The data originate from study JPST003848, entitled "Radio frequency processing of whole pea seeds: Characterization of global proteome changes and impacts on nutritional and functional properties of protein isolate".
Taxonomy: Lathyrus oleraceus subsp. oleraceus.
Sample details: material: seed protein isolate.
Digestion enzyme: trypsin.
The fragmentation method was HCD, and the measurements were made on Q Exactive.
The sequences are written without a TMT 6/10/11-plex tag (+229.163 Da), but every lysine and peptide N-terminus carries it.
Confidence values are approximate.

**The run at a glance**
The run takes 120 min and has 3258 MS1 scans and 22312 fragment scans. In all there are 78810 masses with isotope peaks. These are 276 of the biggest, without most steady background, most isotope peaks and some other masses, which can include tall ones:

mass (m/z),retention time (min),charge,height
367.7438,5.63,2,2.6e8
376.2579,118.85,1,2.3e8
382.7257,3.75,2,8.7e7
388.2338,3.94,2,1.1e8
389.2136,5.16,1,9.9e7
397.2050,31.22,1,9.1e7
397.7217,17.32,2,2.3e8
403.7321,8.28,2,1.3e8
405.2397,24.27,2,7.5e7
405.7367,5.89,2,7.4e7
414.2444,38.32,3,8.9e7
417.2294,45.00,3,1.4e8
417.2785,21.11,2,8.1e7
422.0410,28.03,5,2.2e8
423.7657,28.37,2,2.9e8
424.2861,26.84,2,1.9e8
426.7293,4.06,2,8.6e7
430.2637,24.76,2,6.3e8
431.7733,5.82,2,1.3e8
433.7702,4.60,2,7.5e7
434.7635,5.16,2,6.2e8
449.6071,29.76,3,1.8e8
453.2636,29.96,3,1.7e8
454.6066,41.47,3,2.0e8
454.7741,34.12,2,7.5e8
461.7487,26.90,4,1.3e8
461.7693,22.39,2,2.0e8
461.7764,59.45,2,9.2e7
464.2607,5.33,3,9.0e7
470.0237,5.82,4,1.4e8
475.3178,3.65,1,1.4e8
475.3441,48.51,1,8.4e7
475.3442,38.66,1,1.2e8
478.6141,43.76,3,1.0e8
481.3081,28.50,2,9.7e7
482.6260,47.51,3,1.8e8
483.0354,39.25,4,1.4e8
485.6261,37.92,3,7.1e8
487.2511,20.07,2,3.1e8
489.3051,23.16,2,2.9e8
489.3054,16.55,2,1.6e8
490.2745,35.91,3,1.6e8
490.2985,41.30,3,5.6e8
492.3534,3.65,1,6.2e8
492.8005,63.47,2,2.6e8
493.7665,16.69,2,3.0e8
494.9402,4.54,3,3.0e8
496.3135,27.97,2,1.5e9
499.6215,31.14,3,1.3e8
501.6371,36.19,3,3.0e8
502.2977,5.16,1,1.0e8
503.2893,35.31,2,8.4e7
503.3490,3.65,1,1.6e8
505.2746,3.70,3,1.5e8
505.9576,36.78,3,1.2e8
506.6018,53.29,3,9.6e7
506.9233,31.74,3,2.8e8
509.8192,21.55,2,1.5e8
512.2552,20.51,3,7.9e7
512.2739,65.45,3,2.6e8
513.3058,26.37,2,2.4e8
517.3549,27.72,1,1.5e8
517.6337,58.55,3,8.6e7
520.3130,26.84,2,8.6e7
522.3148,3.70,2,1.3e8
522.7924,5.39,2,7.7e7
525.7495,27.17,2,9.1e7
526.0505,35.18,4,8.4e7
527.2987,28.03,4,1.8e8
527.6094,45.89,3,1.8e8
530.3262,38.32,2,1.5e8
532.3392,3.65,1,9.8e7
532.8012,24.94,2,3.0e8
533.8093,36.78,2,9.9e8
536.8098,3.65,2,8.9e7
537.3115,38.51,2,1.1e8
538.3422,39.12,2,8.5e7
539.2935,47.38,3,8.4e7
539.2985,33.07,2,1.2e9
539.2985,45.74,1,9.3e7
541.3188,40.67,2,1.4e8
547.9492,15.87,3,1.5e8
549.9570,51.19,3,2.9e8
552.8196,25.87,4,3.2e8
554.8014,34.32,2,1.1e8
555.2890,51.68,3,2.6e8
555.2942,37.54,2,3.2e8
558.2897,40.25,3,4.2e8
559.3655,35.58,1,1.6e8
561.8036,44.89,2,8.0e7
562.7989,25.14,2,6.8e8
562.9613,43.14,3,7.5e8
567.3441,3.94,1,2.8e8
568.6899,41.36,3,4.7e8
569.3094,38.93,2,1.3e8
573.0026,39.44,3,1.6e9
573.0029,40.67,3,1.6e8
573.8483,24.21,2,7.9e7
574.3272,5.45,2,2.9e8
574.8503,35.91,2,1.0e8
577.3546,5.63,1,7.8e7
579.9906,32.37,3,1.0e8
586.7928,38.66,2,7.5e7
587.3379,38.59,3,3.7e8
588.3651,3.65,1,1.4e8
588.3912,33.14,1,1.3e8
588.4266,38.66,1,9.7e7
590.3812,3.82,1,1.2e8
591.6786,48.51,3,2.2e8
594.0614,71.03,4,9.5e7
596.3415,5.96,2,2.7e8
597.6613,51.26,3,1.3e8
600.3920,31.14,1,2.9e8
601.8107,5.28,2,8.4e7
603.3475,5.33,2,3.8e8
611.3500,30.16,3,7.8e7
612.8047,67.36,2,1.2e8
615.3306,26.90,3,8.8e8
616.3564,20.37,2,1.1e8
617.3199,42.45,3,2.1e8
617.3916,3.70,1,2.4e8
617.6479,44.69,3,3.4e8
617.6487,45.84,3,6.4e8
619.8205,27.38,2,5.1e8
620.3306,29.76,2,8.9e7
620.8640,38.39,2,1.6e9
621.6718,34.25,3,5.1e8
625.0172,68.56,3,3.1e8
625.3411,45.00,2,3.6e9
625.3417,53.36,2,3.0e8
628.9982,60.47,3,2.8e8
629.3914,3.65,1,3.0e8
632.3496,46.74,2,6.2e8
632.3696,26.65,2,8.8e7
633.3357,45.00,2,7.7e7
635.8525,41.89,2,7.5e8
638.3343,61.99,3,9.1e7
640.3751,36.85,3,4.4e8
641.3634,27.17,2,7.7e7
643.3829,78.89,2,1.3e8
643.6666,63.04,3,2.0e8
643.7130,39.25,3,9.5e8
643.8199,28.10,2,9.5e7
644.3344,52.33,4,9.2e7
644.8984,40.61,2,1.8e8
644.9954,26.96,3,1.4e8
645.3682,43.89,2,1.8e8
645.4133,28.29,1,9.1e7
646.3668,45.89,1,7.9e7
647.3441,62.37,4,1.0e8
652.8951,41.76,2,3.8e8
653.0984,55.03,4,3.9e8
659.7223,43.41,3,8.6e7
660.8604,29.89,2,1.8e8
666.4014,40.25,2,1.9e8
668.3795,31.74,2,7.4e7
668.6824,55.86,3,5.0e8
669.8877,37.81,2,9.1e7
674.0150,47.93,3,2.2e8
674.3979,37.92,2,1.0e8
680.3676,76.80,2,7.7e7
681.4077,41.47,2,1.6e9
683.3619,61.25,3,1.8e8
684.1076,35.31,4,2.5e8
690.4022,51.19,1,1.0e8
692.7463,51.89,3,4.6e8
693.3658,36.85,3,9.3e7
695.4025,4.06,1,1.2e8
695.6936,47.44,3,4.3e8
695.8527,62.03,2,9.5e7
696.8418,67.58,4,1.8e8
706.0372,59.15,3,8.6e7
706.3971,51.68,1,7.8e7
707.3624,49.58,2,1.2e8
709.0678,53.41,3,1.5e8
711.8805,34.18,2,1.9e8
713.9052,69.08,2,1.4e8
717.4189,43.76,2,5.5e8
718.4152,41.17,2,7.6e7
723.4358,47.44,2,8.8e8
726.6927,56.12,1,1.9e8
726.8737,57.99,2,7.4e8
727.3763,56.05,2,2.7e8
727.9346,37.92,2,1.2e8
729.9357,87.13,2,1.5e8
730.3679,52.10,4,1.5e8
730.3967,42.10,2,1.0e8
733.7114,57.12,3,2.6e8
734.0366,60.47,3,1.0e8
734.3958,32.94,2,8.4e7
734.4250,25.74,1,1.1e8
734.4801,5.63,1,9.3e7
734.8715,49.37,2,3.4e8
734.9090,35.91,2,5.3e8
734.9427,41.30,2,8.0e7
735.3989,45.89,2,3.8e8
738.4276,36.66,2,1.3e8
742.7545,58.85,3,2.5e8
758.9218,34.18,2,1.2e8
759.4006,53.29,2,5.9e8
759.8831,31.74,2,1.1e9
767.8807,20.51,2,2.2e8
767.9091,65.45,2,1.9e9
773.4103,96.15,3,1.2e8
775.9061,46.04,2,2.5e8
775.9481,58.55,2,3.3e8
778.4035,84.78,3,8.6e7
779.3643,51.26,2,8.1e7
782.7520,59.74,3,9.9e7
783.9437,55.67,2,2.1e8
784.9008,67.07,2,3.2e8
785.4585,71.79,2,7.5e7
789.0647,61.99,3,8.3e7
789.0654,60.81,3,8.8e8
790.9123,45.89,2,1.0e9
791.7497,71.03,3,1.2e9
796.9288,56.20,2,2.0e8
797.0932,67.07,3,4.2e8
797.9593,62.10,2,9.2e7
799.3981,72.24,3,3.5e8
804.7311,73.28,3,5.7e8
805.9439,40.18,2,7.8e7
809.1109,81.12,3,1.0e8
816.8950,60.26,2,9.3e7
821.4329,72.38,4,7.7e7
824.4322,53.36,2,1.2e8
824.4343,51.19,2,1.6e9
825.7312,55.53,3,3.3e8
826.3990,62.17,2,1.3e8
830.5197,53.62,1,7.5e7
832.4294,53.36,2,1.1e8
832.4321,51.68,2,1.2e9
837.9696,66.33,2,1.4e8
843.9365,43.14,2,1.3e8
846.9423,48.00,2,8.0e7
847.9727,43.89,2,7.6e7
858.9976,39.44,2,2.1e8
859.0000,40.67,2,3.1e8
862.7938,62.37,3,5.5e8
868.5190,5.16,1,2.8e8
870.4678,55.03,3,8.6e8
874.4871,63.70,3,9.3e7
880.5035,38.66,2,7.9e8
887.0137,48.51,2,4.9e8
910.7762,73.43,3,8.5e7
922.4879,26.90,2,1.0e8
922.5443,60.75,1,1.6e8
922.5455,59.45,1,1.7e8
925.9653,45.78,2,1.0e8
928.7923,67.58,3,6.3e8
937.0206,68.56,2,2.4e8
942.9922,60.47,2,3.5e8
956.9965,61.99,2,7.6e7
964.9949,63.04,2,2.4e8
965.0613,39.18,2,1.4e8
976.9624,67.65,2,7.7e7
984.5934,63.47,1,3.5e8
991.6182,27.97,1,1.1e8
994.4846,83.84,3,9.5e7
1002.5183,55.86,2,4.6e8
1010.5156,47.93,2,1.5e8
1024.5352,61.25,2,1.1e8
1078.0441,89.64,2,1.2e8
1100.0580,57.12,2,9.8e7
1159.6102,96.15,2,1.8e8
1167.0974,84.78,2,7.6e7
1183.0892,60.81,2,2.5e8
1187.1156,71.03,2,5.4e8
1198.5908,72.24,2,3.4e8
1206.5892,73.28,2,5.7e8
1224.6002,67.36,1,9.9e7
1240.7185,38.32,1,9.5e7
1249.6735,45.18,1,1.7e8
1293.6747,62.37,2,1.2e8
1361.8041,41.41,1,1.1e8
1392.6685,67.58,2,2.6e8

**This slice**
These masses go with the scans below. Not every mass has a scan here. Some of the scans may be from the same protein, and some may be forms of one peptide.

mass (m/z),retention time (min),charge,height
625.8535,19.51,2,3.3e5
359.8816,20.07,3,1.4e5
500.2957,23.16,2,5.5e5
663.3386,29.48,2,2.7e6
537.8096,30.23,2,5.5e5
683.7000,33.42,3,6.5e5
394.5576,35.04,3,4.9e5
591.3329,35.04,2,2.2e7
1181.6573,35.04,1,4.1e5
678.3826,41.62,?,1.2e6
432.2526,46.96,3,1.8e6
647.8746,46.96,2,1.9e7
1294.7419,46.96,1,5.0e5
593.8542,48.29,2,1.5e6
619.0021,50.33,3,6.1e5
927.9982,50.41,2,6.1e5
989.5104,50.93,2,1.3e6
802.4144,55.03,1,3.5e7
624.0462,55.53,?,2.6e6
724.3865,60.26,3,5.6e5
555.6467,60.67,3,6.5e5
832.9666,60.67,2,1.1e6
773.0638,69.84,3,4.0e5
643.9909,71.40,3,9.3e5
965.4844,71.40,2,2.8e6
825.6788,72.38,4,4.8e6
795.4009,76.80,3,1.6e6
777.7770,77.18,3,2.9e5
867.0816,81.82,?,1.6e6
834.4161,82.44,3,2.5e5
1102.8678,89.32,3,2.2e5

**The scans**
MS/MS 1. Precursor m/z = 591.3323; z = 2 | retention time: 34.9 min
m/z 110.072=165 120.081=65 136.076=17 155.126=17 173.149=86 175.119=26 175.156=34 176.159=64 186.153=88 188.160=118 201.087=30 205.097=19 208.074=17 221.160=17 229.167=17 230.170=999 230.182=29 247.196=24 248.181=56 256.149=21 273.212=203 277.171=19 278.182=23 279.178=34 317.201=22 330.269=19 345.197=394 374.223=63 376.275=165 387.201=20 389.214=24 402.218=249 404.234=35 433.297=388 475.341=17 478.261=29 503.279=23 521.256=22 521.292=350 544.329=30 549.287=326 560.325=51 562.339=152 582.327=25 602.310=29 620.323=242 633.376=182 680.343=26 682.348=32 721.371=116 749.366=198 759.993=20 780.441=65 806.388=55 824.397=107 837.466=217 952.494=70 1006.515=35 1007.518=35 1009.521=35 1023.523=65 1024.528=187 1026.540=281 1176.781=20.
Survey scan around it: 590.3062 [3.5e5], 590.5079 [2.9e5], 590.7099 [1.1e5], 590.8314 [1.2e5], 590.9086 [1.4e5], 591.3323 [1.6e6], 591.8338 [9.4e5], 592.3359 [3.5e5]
Interpretation: DGFAEGK, 99%
From: Eukaryotic translation initiation factor 5A (KIW84_040257, A0A9D4X4R1)
Fragment assignments:
120.081 imm F
201.087 AE internal
205.097 GF internal
230.170 intact tag
317.201 a1
345.197 b1
374.223 a2
376.275 y1
402.218 b2
433.297 y2
521.292 a3
544.329 y3-18
549.287 b3
562.339 y3
582.327 precursor-18^2
602.310 b4-18
620.323 b4
633.376 y4
721.371 a5
749.366 b5
780.441 y5
806.388 b6
837.466 y6

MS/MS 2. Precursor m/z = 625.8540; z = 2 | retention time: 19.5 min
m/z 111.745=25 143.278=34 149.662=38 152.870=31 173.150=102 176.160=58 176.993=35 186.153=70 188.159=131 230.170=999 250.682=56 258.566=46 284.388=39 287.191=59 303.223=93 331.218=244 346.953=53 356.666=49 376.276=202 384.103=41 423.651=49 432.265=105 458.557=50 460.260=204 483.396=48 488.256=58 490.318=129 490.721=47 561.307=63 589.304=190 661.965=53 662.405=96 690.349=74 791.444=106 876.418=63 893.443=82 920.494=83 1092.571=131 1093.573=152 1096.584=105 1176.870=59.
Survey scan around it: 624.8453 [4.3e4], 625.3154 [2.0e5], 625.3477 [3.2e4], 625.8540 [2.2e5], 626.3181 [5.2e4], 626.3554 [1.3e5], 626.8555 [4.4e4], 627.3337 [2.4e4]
Interpretation: TETEGQK, 95%
Fragment assignments:
230.170 intact tag
303.223 a1
331.218 b1
376.276 y1
432.265 a2
460.260 b2
561.307 b3
690.349 b4
791.444 y5
920.494 y6

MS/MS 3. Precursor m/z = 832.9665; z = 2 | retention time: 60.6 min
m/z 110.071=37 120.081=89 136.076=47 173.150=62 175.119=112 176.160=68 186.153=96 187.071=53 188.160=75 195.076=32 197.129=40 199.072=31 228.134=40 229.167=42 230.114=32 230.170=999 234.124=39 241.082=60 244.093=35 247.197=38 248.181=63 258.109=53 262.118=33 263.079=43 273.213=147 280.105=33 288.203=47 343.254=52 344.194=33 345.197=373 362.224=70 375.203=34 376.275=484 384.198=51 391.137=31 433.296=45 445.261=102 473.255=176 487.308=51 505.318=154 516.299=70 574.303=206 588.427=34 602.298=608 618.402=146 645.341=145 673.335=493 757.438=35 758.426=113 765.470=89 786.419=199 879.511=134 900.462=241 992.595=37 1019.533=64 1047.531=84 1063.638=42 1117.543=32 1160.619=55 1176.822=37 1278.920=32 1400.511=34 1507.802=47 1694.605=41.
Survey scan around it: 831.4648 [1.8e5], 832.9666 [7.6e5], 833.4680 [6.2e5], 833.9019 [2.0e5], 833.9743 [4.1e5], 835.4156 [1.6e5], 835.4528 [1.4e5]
Interpretation: DQEAINFLEK, 99%
From: Proteasome subunit alpha type (KIW84_013565, A0A9D5BKT1)
Fragment assignments:
120.081 imm F
228.134 IN internal
230.114 QE-28 internal
230.170 intact tag
234.124 NF-28 internal
258.109 QE internal
262.118 NF internal
345.197 b1
375.203 INF internal
376.275 y1
445.261 a2
473.255 b2
487.308 y2-18
505.318 y2
574.303 a3
602.298 b3
618.402 y3
645.341 a4
673.335 b4
758.426 a5
765.470 y4
786.419 b5
879.511 y5
900.462 b6
992.595 y6
1019.533 a7
1047.531 b7
1063.638 y7
1160.619 b8

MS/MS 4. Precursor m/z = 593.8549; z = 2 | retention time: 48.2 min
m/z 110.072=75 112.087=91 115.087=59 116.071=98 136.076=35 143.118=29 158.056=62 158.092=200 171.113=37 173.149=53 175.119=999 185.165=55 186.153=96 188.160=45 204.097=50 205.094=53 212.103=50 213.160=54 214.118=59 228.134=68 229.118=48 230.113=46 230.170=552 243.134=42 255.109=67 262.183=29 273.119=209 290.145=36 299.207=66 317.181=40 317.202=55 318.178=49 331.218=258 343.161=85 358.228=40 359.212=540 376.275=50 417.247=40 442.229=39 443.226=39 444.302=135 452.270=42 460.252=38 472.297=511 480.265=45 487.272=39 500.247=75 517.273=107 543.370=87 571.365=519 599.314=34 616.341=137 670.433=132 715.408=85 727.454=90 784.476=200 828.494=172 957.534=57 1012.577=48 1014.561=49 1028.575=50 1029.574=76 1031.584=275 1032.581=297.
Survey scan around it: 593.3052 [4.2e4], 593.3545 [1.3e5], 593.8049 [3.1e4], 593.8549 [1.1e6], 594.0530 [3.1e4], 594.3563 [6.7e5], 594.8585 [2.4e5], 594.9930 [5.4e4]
Interpretation: ELVVGGLDR, 99%
From: Lysine--tRNA ligase (KIW84_014071, A0A9D5GYN3)
Fragment assignments:
112.087 imm R-17
143.118 GL-28 internal
158.092 y1-17
171.113 GL internal
175.119 y1
185.165 LV-28 internal
213.160 LV internal
214.118 VGG internal
228.134 GGL internal
229.118 LD internal
230.170 intact tag
273.119 y2-17
290.145 y2
331.218 a1
343.161 GGLD internal
359.212 b1
443.226 y4-17
444.302 a2
460.252 y4
472.297 b2
500.247 y5-17
517.273 y5
543.370 a3
571.365 b3
599.314 y6-17
616.341 y6
670.433 b4
715.408 y7
727.454 b5
784.476 b6
828.494 y8

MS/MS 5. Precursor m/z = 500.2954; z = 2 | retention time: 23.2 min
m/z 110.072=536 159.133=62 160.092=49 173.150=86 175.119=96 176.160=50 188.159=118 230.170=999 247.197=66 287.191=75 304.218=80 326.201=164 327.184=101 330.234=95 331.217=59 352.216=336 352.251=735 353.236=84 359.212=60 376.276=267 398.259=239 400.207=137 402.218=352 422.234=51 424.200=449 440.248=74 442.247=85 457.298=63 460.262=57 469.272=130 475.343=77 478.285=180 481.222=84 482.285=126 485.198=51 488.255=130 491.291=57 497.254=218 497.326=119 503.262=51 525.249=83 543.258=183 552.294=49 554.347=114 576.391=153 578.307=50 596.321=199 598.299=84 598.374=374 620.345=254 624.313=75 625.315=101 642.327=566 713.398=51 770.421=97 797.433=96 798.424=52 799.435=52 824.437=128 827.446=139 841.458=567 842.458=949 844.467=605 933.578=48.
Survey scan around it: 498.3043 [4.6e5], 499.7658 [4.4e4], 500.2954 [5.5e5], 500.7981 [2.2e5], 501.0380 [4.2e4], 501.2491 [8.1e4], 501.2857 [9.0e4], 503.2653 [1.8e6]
Interpretation: no peptide assigned

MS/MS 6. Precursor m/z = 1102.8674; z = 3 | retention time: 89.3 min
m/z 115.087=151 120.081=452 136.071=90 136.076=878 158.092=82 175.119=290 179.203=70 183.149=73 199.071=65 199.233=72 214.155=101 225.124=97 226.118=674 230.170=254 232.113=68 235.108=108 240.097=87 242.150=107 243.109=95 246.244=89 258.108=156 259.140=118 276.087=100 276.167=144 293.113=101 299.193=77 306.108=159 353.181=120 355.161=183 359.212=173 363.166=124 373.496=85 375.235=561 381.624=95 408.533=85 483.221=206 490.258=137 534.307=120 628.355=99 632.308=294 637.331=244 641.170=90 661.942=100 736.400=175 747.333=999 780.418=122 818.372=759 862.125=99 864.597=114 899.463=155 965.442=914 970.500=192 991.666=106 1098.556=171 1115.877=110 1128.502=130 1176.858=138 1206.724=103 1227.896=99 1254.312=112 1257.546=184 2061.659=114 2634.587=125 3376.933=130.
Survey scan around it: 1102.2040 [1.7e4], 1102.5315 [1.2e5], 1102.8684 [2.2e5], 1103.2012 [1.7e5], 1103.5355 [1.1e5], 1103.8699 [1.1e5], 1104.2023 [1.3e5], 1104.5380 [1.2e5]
Interpretation: ESADDAFYELQNPQEQIQAYVFDVTR as its M+1 isotope, 95%
From: Hypersensitive-induced response protein 4 (KIW84_013176, A0A9D5BJB3)
Fragment assignments:
120.081 imm F
136.076 imm Y
158.092 y1-17
175.119 y1
214.155 LQ-28 internal
226.118 PQ internal
230.170 intact tag
235.108 AY internal
240.097 QE-18 internal
242.150 LQ internal
243.109 QN internal
258.108 QE internal
259.140 y2-17
276.167 y2
293.113 YE internal
355.161 PQE internal
359.212 b1
363.166 QAY internal
375.235 y3
483.221 PQEQ internal
490.258 y4
632.308 b4
637.331 y5
736.400 y6
747.333 b5
818.372 b6
899.463 y7
965.442 b7
970.500 y8
1098.556 y9
1128.502 b8
1257.546 b9

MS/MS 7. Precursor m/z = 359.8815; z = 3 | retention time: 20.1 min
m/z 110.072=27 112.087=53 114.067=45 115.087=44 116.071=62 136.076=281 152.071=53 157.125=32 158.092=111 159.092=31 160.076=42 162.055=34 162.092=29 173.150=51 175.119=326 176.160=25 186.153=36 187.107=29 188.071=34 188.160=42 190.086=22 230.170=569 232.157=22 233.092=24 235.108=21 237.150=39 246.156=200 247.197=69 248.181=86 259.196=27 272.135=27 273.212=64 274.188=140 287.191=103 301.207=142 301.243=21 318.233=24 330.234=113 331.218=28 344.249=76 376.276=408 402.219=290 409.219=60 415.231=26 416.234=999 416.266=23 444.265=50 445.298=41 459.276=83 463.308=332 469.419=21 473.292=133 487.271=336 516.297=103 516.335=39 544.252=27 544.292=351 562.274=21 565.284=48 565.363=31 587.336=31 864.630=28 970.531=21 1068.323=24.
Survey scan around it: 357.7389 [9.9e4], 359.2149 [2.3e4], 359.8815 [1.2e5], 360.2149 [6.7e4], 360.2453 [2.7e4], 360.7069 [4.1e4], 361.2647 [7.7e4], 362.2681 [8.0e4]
Interpretation: ADAGASK, 98%
From: Eukaryotic translation initiation factor 5A (KIW84_040257, A0A9D4X4R1)
Fragment assignments:
230.170 intact tag
232.157 y2^2
273.212 a1
301.207 b1
376.276 y1
416.234 b2
445.298 y2-18
459.276 a3
463.308 y2
487.271 b3
516.297 a4
516.335 y3-18
544.292 b4

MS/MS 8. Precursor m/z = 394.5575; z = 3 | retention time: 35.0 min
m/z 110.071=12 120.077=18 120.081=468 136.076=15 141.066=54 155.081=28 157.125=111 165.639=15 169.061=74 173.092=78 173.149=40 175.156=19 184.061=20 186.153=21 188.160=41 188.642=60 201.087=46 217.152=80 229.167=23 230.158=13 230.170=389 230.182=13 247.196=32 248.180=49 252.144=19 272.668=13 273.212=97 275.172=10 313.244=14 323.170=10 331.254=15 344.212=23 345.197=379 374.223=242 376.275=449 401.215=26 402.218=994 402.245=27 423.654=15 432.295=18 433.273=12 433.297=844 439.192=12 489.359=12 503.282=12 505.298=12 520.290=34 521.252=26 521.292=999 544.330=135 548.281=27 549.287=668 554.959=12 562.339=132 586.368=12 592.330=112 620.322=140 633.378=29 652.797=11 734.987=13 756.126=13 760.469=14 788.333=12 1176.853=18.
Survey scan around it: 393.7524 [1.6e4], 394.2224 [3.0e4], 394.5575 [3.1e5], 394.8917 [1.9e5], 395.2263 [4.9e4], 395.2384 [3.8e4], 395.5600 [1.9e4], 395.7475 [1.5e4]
The same neutral mass as scan 1, at another charge and at about the same time. Recurring here: that scan's b1, b2, b3, b4, y1, y2, y3 and y4.
Interpretation: DGFAEGK, 99%
From: Eukaryotic translation initiation factor 5A (KIW84_040257, A0A9D4X4R1)
Fragment assignments:
120.081 imm F
173.092 AE-28 internal
188.642 y1^2
201.087 AE internal
217.152 y2^2
230.170 intact tag
272.668 y3-18^2
345.197 b1
374.223 a2
376.275 y1
402.218 b2
433.297 y2
521.292 a3
544.330 y3-18
549.287 b3
562.339 y3
592.330 a4
620.322 b4
633.378 y4

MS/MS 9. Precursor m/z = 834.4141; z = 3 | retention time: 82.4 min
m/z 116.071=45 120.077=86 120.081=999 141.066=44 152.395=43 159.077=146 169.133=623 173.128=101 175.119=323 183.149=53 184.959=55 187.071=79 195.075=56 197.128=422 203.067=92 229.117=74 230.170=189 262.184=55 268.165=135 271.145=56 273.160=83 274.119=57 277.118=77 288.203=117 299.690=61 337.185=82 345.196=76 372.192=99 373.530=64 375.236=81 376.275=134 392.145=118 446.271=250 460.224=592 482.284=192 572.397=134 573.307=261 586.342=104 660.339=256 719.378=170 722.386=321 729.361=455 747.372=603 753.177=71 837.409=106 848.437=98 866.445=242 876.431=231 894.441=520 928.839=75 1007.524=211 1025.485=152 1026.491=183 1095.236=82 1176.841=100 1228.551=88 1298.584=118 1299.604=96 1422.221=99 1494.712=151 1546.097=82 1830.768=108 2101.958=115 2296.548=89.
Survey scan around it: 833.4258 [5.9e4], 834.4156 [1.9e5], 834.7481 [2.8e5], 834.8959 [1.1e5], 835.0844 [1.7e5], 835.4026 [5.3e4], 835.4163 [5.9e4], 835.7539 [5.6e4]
Interpretation: DDISSFLPVASDSTDFEASIR, 99%
From: Uncharacterized protein (KIW84_032538, A0A9D4XY89)
Fragment assignments:
120.081 imm F
141.066 AS-18 internal
159.077 AS internal
169.133 PV-28 internal
175.119 y1
197.128 PV internal
203.067 SD internal
229.117 DI internal
230.170 intact tag
268.165 PVA internal
277.118 FE internal
288.203 y2
345.196 b1
375.236 y3
392.145 DFE internal
446.271 y4
460.224 b2
573.307 b3
660.339 b4
719.378 a5
722.386 y6
729.361 b5-18
747.372 b5
837.409 y7
866.445 a6
876.431 b6-18
894.441 b6
1007.524 b7
1025.485 y9
1026.491 y9 isotope
1298.584 y12
1494.712 y14

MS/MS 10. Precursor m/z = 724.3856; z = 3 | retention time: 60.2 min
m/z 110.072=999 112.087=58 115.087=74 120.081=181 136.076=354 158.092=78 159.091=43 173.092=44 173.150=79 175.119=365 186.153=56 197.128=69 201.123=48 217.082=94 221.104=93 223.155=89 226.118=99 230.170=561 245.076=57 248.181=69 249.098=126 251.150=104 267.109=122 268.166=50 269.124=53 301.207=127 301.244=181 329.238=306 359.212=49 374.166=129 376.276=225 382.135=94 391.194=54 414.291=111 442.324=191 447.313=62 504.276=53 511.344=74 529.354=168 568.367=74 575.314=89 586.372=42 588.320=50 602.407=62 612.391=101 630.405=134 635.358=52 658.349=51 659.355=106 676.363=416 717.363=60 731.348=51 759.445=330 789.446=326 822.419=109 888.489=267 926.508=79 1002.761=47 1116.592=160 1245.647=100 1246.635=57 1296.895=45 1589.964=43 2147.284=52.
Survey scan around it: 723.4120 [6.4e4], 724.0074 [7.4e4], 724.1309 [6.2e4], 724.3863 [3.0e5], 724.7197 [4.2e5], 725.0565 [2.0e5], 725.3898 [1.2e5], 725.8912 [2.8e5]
Interpretation: VLSTEEIDEHLTAISER, 99%
From: Proteasome subunit alpha type (KIW84_013565, A0A9D5BKT1)
Fragment assignments:
110.072 imm H
112.087 imm R-17
158.092 y1-17
173.092 TA internal
175.119 y1
201.123 LS internal
217.082 SE internal
223.155 HL-28 internal
230.170 intact tag
245.076 DE internal
249.098 EH-18 internal
251.150 HL internal
267.109 EH internal
301.244 a1
329.238 b1
374.166 y3-17
382.135 DEH internal
391.194 y3
442.324 b2
504.276 y4
511.344 b3-18
529.354 b3
575.314 y5
602.407 a4
612.391 b4-18
630.405 b4
658.349 y6-18
676.363 y6
759.445 b5
789.446 y7
888.489 b6
926.508 y8
1116.592 b8
1245.647 b9

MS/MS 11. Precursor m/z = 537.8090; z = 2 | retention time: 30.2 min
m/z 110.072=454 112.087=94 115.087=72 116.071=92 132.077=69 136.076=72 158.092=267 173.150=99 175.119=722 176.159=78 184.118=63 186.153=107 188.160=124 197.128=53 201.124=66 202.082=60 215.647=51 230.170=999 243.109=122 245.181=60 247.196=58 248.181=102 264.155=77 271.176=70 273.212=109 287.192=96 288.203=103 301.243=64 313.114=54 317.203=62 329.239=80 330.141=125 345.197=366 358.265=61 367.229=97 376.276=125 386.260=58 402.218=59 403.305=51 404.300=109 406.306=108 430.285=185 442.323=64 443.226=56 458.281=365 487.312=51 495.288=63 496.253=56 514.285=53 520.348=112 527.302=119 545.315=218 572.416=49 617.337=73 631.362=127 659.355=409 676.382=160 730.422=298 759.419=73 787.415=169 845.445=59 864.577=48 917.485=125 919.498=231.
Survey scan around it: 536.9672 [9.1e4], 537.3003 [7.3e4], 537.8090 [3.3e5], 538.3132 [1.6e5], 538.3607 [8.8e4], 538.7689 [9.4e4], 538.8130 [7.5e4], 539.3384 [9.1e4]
Interpretation: DISNQIR, 80%
From: Hypersensitive-induced response protein 4 (KIW84_013176, A0A9D5BJB3), if the peptide is right
Fragment assignments:
112.087 imm R-17
158.092 y1-17
175.119 y1
230.170 intact tag
271.176 y2-17
288.203 y2
317.203 a1
330.141 SNQ internal
345.197 b1
430.285 a2
443.226 ISNQ internal
458.281 b2
527.302 b3-18
545.315 b3
617.337 y5
631.362 a4
659.355 b4
730.422 y6
759.419 a5
787.415 b5

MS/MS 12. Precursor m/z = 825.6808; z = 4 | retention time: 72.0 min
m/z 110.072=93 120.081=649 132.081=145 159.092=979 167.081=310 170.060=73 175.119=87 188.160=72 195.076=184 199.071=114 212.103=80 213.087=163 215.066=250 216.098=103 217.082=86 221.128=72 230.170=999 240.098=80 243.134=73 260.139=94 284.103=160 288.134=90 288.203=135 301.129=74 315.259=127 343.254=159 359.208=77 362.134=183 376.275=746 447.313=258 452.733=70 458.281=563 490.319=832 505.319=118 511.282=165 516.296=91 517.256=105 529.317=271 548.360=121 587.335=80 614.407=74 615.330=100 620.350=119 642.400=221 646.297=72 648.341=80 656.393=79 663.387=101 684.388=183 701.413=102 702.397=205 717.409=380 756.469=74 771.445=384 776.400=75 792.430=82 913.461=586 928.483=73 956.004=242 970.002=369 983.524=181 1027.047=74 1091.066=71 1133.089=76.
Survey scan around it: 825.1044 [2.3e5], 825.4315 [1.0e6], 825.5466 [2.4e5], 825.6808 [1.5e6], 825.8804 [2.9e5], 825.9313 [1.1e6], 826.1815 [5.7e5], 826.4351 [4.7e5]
Interpretation: unassigned

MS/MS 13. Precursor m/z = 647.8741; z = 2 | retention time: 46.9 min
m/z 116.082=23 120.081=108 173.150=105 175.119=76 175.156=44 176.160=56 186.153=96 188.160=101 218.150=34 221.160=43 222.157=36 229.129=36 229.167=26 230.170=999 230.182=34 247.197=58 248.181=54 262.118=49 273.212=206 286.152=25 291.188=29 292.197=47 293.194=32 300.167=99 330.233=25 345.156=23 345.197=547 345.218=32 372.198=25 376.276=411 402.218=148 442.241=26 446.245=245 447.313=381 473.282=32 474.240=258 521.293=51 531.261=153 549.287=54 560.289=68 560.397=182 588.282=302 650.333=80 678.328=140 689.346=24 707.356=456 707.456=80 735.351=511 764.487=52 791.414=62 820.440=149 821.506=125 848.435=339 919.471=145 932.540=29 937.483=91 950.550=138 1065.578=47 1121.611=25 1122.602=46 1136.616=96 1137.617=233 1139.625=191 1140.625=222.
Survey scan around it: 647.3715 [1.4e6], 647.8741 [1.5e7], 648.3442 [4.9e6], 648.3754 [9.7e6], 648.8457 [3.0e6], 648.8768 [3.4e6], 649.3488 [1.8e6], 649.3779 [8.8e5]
Interpretation: DEGGFLAK, 99%
From: Peroxygenase (KIW84_063752, A0A9D4W9R0)
Fragment assignments:
120.081 imm F
230.170 intact tag
262.118 GGF internal
345.197 b1
376.276 y1
446.245 a2
447.313 y2
474.240 b2
531.261 b3
560.289 a4
560.397 y3
588.282 b4
707.356 a5
735.351 b5
764.487 y5
820.440 a6
821.506 y6
848.435 b6
919.471 b7
932.540 y7-18
950.550 y7

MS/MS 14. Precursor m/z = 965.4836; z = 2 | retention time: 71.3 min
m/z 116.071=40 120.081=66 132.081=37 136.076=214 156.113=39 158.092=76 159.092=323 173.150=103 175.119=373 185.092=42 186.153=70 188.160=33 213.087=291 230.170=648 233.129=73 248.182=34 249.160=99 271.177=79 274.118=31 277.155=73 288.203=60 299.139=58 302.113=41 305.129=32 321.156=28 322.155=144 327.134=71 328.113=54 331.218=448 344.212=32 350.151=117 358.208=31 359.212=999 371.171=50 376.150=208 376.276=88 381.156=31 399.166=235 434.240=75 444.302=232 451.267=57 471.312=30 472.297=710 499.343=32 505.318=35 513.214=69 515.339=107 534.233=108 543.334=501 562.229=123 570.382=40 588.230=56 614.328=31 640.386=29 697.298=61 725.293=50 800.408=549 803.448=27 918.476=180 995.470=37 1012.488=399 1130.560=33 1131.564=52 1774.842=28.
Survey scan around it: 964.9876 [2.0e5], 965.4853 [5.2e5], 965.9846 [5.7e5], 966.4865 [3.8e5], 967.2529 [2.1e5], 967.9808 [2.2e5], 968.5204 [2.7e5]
Interpretation: ELAPYDPDWYYIR, 99%
From: Protein component of the small (40S) ribosomal subunit (KIW84_044808, A0A9D5ATF0)
Fragment assignments:
136.076 imm Y
158.092 y1-17
159.092 imm W
175.119 y1
185.092 DP-28 internal
213.087 DP internal
230.170 intact tag
249.160 YI-28 internal
271.177 y2-17
274.118 DW-28 internal
277.155 YI internal
288.203 y2
299.139 YY-28 internal
302.113 DW internal
322.155 WY-28 internal
327.134 YY internal
328.113 DPD internal
331.218 a1
350.151 WY internal
359.212 b1
376.150 PYD internal
399.166 PDW internal
434.240 y3-17
444.302 a2
451.267 y3
472.297 b2
513.214 WYY internal
515.339 a3
543.334 b3
562.229 PDWY internal
588.230 PYDPD internal
614.328 y4
640.386 b4
725.293 PDWYY internal
800.408 y5
803.448 b5
918.476 b6
995.470 y7-17
1012.488 y7
1130.560 b8

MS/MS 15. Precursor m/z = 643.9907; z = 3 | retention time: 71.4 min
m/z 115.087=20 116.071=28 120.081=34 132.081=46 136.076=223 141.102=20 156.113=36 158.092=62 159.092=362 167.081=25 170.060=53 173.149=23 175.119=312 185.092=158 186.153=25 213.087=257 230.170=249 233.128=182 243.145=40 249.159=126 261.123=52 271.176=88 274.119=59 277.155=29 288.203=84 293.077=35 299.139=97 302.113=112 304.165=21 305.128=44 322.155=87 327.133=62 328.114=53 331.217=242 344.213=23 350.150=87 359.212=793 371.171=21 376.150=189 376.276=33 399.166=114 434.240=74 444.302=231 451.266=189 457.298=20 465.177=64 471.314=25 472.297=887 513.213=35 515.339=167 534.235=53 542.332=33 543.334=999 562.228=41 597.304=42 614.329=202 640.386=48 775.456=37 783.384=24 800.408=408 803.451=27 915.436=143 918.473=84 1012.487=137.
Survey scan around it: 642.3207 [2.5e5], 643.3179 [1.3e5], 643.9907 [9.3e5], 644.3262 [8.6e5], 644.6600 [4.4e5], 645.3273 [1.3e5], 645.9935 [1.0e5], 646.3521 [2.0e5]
The same neutral mass as scan 14, in a different charge state and at about the same time. Shared peaks include scan 14's b5, b6, y1, y2, y3, y4, y5 and y7.
Interpretation: ELAPYDPDWYYIR, 99%
From: Protein component of the small (40S) ribosomal subunit (KIW84_044808, A0A9D5ATF0)
Fragment assignments:
136.076 imm Y
158.092 y1-17
159.092 imm W
175.119 y1
185.092 DP-28 internal
213.087 DP internal
230.170 intact tag
233.128 PY-28 internal
249.159 YI-28 internal
261.123 PY internal
271.176 y2-17
274.119 DW-28 internal
277.155 YI internal
288.203 y2
299.139 YY-28 internal
302.113 DW internal
322.155 WY-28 internal
327.133 YY internal
328.114 DPD internal
331.217 a1
350.150 WY internal
359.212 b1
376.150 PYD internal
399.166 PDW internal
434.240 y3-17
444.302 a2
451.266 y3
465.177 DWY internal
472.297 b2
513.213 WYY internal
515.339 a3
543.334 b3
562.228 PDWY internal
597.304 y4-17
614.329 y4
640.386 b4
775.456 a5
783.384 y5-17
800.408 y5
803.451 b5
915.436 y6
918.473 b6
1012.487 y7

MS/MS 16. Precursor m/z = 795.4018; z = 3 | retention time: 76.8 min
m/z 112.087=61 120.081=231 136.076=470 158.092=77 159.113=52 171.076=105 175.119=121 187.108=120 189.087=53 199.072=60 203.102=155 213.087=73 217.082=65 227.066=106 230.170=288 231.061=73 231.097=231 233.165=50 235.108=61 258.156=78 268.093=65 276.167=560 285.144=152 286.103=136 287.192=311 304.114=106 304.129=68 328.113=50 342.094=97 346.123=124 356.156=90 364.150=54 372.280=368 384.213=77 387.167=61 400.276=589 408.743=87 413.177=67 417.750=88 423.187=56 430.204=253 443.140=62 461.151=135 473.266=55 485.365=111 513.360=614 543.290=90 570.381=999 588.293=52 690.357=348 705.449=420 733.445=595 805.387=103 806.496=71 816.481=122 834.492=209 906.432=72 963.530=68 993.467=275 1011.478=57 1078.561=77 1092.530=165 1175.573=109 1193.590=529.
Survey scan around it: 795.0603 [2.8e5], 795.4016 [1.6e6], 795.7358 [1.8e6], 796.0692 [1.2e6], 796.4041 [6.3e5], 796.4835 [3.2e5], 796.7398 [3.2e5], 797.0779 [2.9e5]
Interpretation: GILGYTEDDVVPTDFVGDSR, 99%
From: glyceraldehyde-3-phosphate dehydrogenase (phosphorylating) (KIW84_051744, A0A9D4WPY4)
Fragment assignments:
112.087 imm R-17
120.081 imm F
136.076 imm Y
158.092 y1-17
175.119 y1
189.087 TD-28 internal
199.072 TD-18 internal
203.102 TE-28 internal
213.087 TE-18 internal
217.082 TD internal
230.170 intact tag
231.061 DD internal
231.097 TE internal
287.192 b1
328.113 TED-18 internal
346.123 TED internal
364.150 TDF internal
372.280 a2
400.276 b2
461.151 TEDD internal
485.365 a3
513.360 b3
570.381 b4
705.449 a5
733.445 b5
806.496 a6
816.481 b6-18
834.492 b6
963.530 b7
993.467 y9
1078.561 b8
1092.530 y10
1175.573 b9-18
1193.590 b9

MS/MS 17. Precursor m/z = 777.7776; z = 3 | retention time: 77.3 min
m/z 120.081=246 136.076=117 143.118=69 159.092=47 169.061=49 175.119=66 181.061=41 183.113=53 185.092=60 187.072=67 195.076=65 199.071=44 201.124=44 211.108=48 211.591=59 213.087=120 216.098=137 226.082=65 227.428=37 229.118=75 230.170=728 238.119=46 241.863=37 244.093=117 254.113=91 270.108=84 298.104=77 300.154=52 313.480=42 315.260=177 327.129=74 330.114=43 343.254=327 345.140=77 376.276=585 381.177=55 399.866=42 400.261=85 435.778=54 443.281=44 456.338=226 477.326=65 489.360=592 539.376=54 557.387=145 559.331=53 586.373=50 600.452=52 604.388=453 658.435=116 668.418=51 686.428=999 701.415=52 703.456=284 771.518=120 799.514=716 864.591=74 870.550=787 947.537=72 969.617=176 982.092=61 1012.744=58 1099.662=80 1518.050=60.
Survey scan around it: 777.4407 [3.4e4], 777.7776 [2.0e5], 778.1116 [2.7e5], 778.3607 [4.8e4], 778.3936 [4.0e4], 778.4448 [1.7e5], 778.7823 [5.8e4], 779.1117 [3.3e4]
Interpretation: ILTELAVEGETNEVDLK, 99%
From: FAD dependent oxidoreductase domain-containing protein (KIW84_050888, A0A9D5AF74)
Fragment assignments:
169.061 EG-18 internal
187.072 EG internal
201.124 VE-28 internal
211.108 VE-18 internal
216.098 TN internal
226.082 NE-18 internal
229.118 VE internal
230.170 intact tag
244.093 NE internal
300.154 AVE internal
315.260 a1
327.129 ETN-18 internal
343.254 b1
345.140 ETN internal
376.276 y1
456.338 b2
489.360 y2
539.376 b3-18
557.387 b3
586.373 y3-18
604.388 y3
658.435 a4
668.418 b4-18
686.428 b4
703.456 y4
771.518 a5
799.514 b5
870.550 b6
969.617 b7

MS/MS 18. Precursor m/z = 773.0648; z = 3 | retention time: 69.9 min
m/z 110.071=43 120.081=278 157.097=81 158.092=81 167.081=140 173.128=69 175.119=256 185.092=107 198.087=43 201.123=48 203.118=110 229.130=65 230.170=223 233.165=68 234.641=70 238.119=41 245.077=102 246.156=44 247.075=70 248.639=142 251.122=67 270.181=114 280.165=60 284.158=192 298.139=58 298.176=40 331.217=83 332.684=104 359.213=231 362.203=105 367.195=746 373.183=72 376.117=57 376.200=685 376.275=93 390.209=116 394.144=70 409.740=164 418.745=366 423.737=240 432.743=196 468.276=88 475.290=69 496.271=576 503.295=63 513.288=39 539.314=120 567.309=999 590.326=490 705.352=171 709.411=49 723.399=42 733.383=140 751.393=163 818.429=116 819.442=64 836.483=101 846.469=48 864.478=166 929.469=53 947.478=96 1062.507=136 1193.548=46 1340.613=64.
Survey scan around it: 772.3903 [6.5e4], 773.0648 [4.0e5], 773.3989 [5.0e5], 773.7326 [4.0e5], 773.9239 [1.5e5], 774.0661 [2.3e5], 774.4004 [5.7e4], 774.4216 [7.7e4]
Interpretation: EHAPSIIFMDEIDSIGSAR, 99%
From: 26S proteasome regulatory subunit 8 A (KIW84_072483, A0A9D4ZXA7)
Fragment assignments:
110.071 imm H
120.081 imm F
157.097 PS-28 internal
158.092 y1-17
167.081 PS-18 internal
173.128 SI-28 internal
175.119 y1
185.092 PS internal
201.123 SI internal
229.130 y2-17
230.170 intact tag
245.077 DE internal
246.156 y2
247.075 MD internal
248.639 b2^2
280.165 PSI-18 internal
284.158 b3^2
298.176 PSI internal
331.217 a1
332.684 b4^2
359.213 b1
367.195 b5-18^2
373.183 y4-17
376.117 MDE internal
376.200 b5^2
390.209 y4
394.144 FMD internal
423.737 b6-18^2
432.743 b6^2
468.276 a2
496.271 b2
503.295 y5
539.314 a3
567.309 b3
590.326 y6
705.352 y7
723.399 a5
733.383 b5-18
751.393 b5
818.429 y8
836.483 a6
846.469 b6-18
864.478 b6
929.469 y9-18
947.478 y9
1062.507 y10
1193.548 y11
1340.613 y12

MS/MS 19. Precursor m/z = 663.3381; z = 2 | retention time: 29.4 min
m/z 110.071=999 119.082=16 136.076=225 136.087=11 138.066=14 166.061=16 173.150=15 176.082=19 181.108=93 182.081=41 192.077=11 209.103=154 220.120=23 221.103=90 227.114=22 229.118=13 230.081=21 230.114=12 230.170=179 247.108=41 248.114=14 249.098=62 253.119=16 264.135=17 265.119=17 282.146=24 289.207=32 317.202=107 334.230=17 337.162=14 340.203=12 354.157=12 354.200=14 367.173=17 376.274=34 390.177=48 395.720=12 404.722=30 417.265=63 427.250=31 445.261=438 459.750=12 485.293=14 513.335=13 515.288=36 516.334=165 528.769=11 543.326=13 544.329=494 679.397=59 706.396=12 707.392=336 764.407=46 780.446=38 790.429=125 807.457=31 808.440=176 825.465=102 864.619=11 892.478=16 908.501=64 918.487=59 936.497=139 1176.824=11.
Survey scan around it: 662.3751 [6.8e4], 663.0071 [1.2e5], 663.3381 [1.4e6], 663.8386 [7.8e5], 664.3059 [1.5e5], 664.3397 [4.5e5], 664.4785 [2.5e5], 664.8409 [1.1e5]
Interpretation: SQVYTQHAY, 99%
From: Proteasome subunit alpha type (KIW84_013565, A0A9D5BKT1)
Fragment assignments:
110.071 imm H
136.076 imm Y
181.108 HA-28 internal
182.081 y1
209.103 HA internal
230.114 TQ internal
230.170 intact tag
247.108 YT-18 internal
253.119 y2
265.119 YT internal
289.207 a1
317.202 b1
337.162 QHA internal
367.173 TQH internal
390.177 y3
417.265 a2
427.250 b2-18
445.261 b2
516.334 a3
528.769 b7-17^2
544.329 b3
679.397 a4
707.392 b4
780.446 a5
790.429 b5-18
808.440 b5
908.501 a6
918.487 b6-18
936.497 b6

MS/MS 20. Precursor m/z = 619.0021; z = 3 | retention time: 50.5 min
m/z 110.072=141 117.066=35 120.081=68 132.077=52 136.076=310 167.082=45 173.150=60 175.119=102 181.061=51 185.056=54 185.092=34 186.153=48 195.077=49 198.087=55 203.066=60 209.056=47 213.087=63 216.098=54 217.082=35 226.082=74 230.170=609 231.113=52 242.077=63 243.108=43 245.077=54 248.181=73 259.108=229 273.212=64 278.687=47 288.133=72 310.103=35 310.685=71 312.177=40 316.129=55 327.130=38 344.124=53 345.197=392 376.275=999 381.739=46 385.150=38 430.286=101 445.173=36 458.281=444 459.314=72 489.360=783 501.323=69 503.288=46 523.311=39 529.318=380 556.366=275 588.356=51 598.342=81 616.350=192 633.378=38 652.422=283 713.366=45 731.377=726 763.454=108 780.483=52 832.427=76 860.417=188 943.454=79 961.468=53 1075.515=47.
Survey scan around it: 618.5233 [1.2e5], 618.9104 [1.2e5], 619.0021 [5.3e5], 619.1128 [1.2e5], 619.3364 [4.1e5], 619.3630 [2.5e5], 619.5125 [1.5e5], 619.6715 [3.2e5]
Interpretation: DLASDETNQYLK, 99%
From: Lysine--tRNA ligase (KIW84_014071, A0A9D5GYN3)
Fragment assignments:
136.076 imm Y
185.056 SD-18 internal
198.087 TN-18 internal
203.066 SD internal
216.098 TN internal
217.082 DE-28 internal
230.170 intact tag
243.108 NQ internal
245.077 DE internal
345.197 b1
376.275 y1
430.286 a2
458.281 b2
489.360 y2
501.323 a3
529.318 b3
588.356 a4
598.342 b4-18
616.350 b4
652.422 y3
713.366 b5-18
731.377 b5
763.454 y4-17
780.483 y4
832.427 a6
860.417 b6
943.454 b7-18
961.468 b7
1075.515 b8

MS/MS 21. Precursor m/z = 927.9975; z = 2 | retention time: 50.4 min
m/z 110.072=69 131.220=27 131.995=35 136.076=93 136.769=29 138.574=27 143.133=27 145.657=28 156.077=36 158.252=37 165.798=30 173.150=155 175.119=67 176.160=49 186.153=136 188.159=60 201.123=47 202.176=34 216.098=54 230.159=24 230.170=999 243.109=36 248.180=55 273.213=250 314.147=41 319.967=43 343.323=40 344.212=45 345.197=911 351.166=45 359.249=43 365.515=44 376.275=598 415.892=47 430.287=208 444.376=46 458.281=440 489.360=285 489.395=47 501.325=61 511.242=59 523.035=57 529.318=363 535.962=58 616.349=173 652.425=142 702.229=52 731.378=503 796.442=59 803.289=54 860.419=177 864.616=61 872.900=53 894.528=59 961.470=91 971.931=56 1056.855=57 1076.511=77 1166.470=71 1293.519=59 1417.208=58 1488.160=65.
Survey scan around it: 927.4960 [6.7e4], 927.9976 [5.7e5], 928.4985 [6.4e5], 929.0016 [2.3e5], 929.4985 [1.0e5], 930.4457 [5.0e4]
Same neutral mass as scan 20, at another charge and at about the same time. The peaks in common include that scan's b3, b4, b5, b6, b7, y1, y2 and y3.
Interpretation: DLASDETNQYLK, 99%
From: Lysine--tRNA ligase (KIW84_014071, A0A9D5GYN3)
Fragment assignments:
136.076 imm Y
216.098 TN internal
230.170 intact tag
243.109 NQ internal
345.197 b1
359.249 y1-17
376.275 y1
430.287 a2
458.281 b2
489.360 y2
501.325 a3
529.318 b3
616.349 b4
652.425 y3
731.378 b5
860.419 b6
894.528 y5
961.470 b7

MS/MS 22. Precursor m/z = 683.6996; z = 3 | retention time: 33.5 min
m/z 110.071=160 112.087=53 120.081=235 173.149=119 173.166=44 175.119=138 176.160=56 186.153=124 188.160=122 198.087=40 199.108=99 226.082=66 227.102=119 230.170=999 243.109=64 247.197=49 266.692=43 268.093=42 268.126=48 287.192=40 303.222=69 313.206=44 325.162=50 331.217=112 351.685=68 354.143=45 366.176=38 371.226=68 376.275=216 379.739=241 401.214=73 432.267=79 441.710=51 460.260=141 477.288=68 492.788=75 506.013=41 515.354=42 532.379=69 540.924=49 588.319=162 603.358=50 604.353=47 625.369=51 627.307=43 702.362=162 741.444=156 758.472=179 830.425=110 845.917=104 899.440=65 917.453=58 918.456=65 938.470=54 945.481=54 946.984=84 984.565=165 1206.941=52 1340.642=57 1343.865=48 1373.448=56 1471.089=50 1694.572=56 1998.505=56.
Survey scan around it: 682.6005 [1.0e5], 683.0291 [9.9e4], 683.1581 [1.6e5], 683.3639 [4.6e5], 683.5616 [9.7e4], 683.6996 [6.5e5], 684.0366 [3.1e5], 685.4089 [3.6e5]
Interpretation: TEQNQSFPEPERK as its M+1 isotope, 99%
From: Rieske domain-containing protein (KIW84_074573, A0A9D4VT61)
Fragment assignments:
112.087 imm R-17
120.081 imm F
230.170 intact tag
266.692 y2^2
303.222 a1
331.217 b1
371.226 y4-17^2
376.275 y1
379.739 y4^2
432.267 a2
460.260 b2
492.788 y6^2
515.354 y2-17
532.379 y2
588.319 b3
702.362 b4
741.444 y4-17
758.472 y4
830.425 b5
899.440 b6-18
917.453 b6
918.456 b6 isotope
984.565 y6

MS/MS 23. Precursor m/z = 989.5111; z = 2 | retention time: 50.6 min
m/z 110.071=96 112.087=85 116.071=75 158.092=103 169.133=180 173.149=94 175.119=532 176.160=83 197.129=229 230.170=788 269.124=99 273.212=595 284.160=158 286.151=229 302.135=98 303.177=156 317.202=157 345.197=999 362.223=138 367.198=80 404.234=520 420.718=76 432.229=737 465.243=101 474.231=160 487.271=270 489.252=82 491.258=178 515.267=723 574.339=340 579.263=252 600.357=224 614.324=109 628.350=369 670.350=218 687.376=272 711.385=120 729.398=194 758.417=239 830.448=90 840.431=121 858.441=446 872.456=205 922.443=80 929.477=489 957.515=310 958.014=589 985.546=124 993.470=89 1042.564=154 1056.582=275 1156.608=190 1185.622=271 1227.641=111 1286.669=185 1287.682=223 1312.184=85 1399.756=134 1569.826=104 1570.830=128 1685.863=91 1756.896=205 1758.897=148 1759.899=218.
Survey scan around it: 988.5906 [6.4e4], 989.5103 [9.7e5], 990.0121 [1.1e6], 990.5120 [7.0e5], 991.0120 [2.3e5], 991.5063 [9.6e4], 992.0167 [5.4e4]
Interpretation: DSM[Oxidation]ITEALNAPVSTQR, 99%
From: Peroxygenase (KIW84_063752, A0A9D4W9R0)
Fragment assignments:
112.087 imm R-17
158.092 y1-17
169.133 PV-28 internal
175.119 y1
197.129 PV internal
230.170 intact tag
284.160 PVS internal
286.151 y2-17
302.135 TEA internal
303.177 y2
317.202 a1
345.197 b1
404.234 a2
432.229 b2
474.231 y4-17
491.258 y4
515.267 b3-64
579.263 b3
628.350 b4-64
670.350 y6-17
687.376 y6
729.398 b5-64
758.417 y7
858.441 b6-64
872.456 y8
922.443 b6
929.477 b7-64
957.515 precursor-64^2
958.014 precursor-64^2 isotope
985.546 y9
993.470 b7
1042.564 b8-64
1056.582 y10
1156.608 b9-64
1185.622 y11
1227.641 b10-64
1286.669 y12
1287.682 y12 isotope
1399.756 y13
1569.826 y15-64
1570.830 y15-64 isotope

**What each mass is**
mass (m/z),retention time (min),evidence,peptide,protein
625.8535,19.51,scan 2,TETEGQK,-
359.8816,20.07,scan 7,ADAGASK,Eukaryotic translation initiation factor 5A (A0A9D4X4R1)
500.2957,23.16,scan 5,unlabelled,-
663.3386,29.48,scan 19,SQVYTQHAY,Proteasome subunit alpha type (A0A9D5BKT1)
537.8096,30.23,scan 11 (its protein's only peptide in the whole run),DISNQIR (uncertain),"Hypersensitive-induced response protein 4 (A0A9D5BJB3), if the peptide is right (rests on one peptide)"
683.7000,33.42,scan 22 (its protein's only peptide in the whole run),TEQNQSFPEPERK as its M+1 isotope,Rieske domain-containing protein (A0A9D4VT61) (rests on one peptide)
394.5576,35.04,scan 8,DGFAEGK,Eukaryotic translation initiation factor 5A (A0A9D4X4R1)
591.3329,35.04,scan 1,DGFAEGK,Eukaryotic translation initiation factor 5A (A0A9D4X4R1)
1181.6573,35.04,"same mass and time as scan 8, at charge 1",DGFAEGK,Eukaryotic translation initiation factor 5A (A0A9D4X4R1)
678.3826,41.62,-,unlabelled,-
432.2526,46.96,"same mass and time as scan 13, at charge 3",DEGGFLAK,Peroxygenase (A0A9D4W9R0)
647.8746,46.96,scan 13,DEGGFLAK,Peroxygenase (A0A9D4W9R0)
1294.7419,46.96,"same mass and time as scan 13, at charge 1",DEGGFLAK,Peroxygenase (A0A9D4W9R0)
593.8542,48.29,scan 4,ELVVGGLDR,Lysine--tRNA ligase (A0A9D5GYN3)
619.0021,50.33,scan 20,DLASDETNQYLK,Lysine--tRNA ligase (A0A9D5GYN3)
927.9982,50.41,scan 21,DLASDETNQYLK,Lysine--tRNA ligase (A0A9D5GYN3)
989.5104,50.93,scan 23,DSM[Oxidation]ITEALNAPVSTQR,Peroxygenase (A0A9D4W9R0)
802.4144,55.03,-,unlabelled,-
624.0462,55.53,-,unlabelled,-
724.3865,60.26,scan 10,VLSTEEIDEHLTAISER,Proteasome subunit alpha type (A0A9D5BKT1)
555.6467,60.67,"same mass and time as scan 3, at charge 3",DQEAINFLEK,Proteasome subunit alpha type (A0A9D5BKT1)
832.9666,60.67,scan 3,DQEAINFLEK,Proteasome subunit alpha type (A0A9D5BKT1)
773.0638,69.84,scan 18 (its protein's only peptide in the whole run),EHAPSIIFMDEIDSIGSAR,26S proteasome regulatory subunit 8 A (A0A9D4ZXA7) (rests on one peptide)
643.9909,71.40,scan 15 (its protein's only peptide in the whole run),ELAPYDPDWYYIR,Protein component of the small (40S) ribosomal subunit (A0A9D5ATF0) (rests on one peptide)
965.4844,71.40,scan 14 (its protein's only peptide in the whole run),ELAPYDPDWYYIR,Protein component of the small (40S) ribosomal subunit (A0A9D5ATF0) (rests on one peptide)
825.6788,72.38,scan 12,unlabelled,-
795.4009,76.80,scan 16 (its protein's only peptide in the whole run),GILGYTEDDVVPTDFVGDSR,glyceraldehyde-3-phosphate dehydrogenase (phosphorylating) (A0A9D4WPY4) (rests on one peptide)
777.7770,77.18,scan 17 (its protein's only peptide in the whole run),ILTELAVEGETNEVDLK,FAD dependent oxidoreductase domain-containing protein (A0A9D5AF74) (rests on one peptide)
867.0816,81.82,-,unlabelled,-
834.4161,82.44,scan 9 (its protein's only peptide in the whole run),DDISSFLPVASDSTDFEASIR,Uncharacterized protein (A0A9D4XY89) (rests on one peptide)
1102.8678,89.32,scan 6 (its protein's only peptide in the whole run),ESADDAFYELQNPQEQIQAYVFDVTR as its M+1 isotope,Hypersensitive-induced response protein 4 (A0A9D5BJB3) (rests on one peptide)

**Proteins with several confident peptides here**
- Scans 1, 7 and 8: 2 peptides of Eukaryotic translation initiation factor 5A (KIW84_040257, A0A9D4X4R1). These scans cover residues 12-18 and 129-135 of its 160 residues.
- Scans 3, 10 and 19: 3 peptides of Proteasome subunit alpha type (KIW84_013565, A0A9D5BKT1). These scans cover residues 122-130, 172-181 and 229-245 of its 246 residues.
- Scans 4, 20 and 21: 2 peptides of Lysine--tRNA ligase (KIW84_014071, A0A9D5GYN3). These scans cover residues 325-333 and 431-442 of its 595 residues.
- Scans 13 and 23: 2 peptides of Peroxygenase (KIW84_063752, A0A9D4W9R0). These scans cover residues 8-23 and 205-212 of its 241 residues.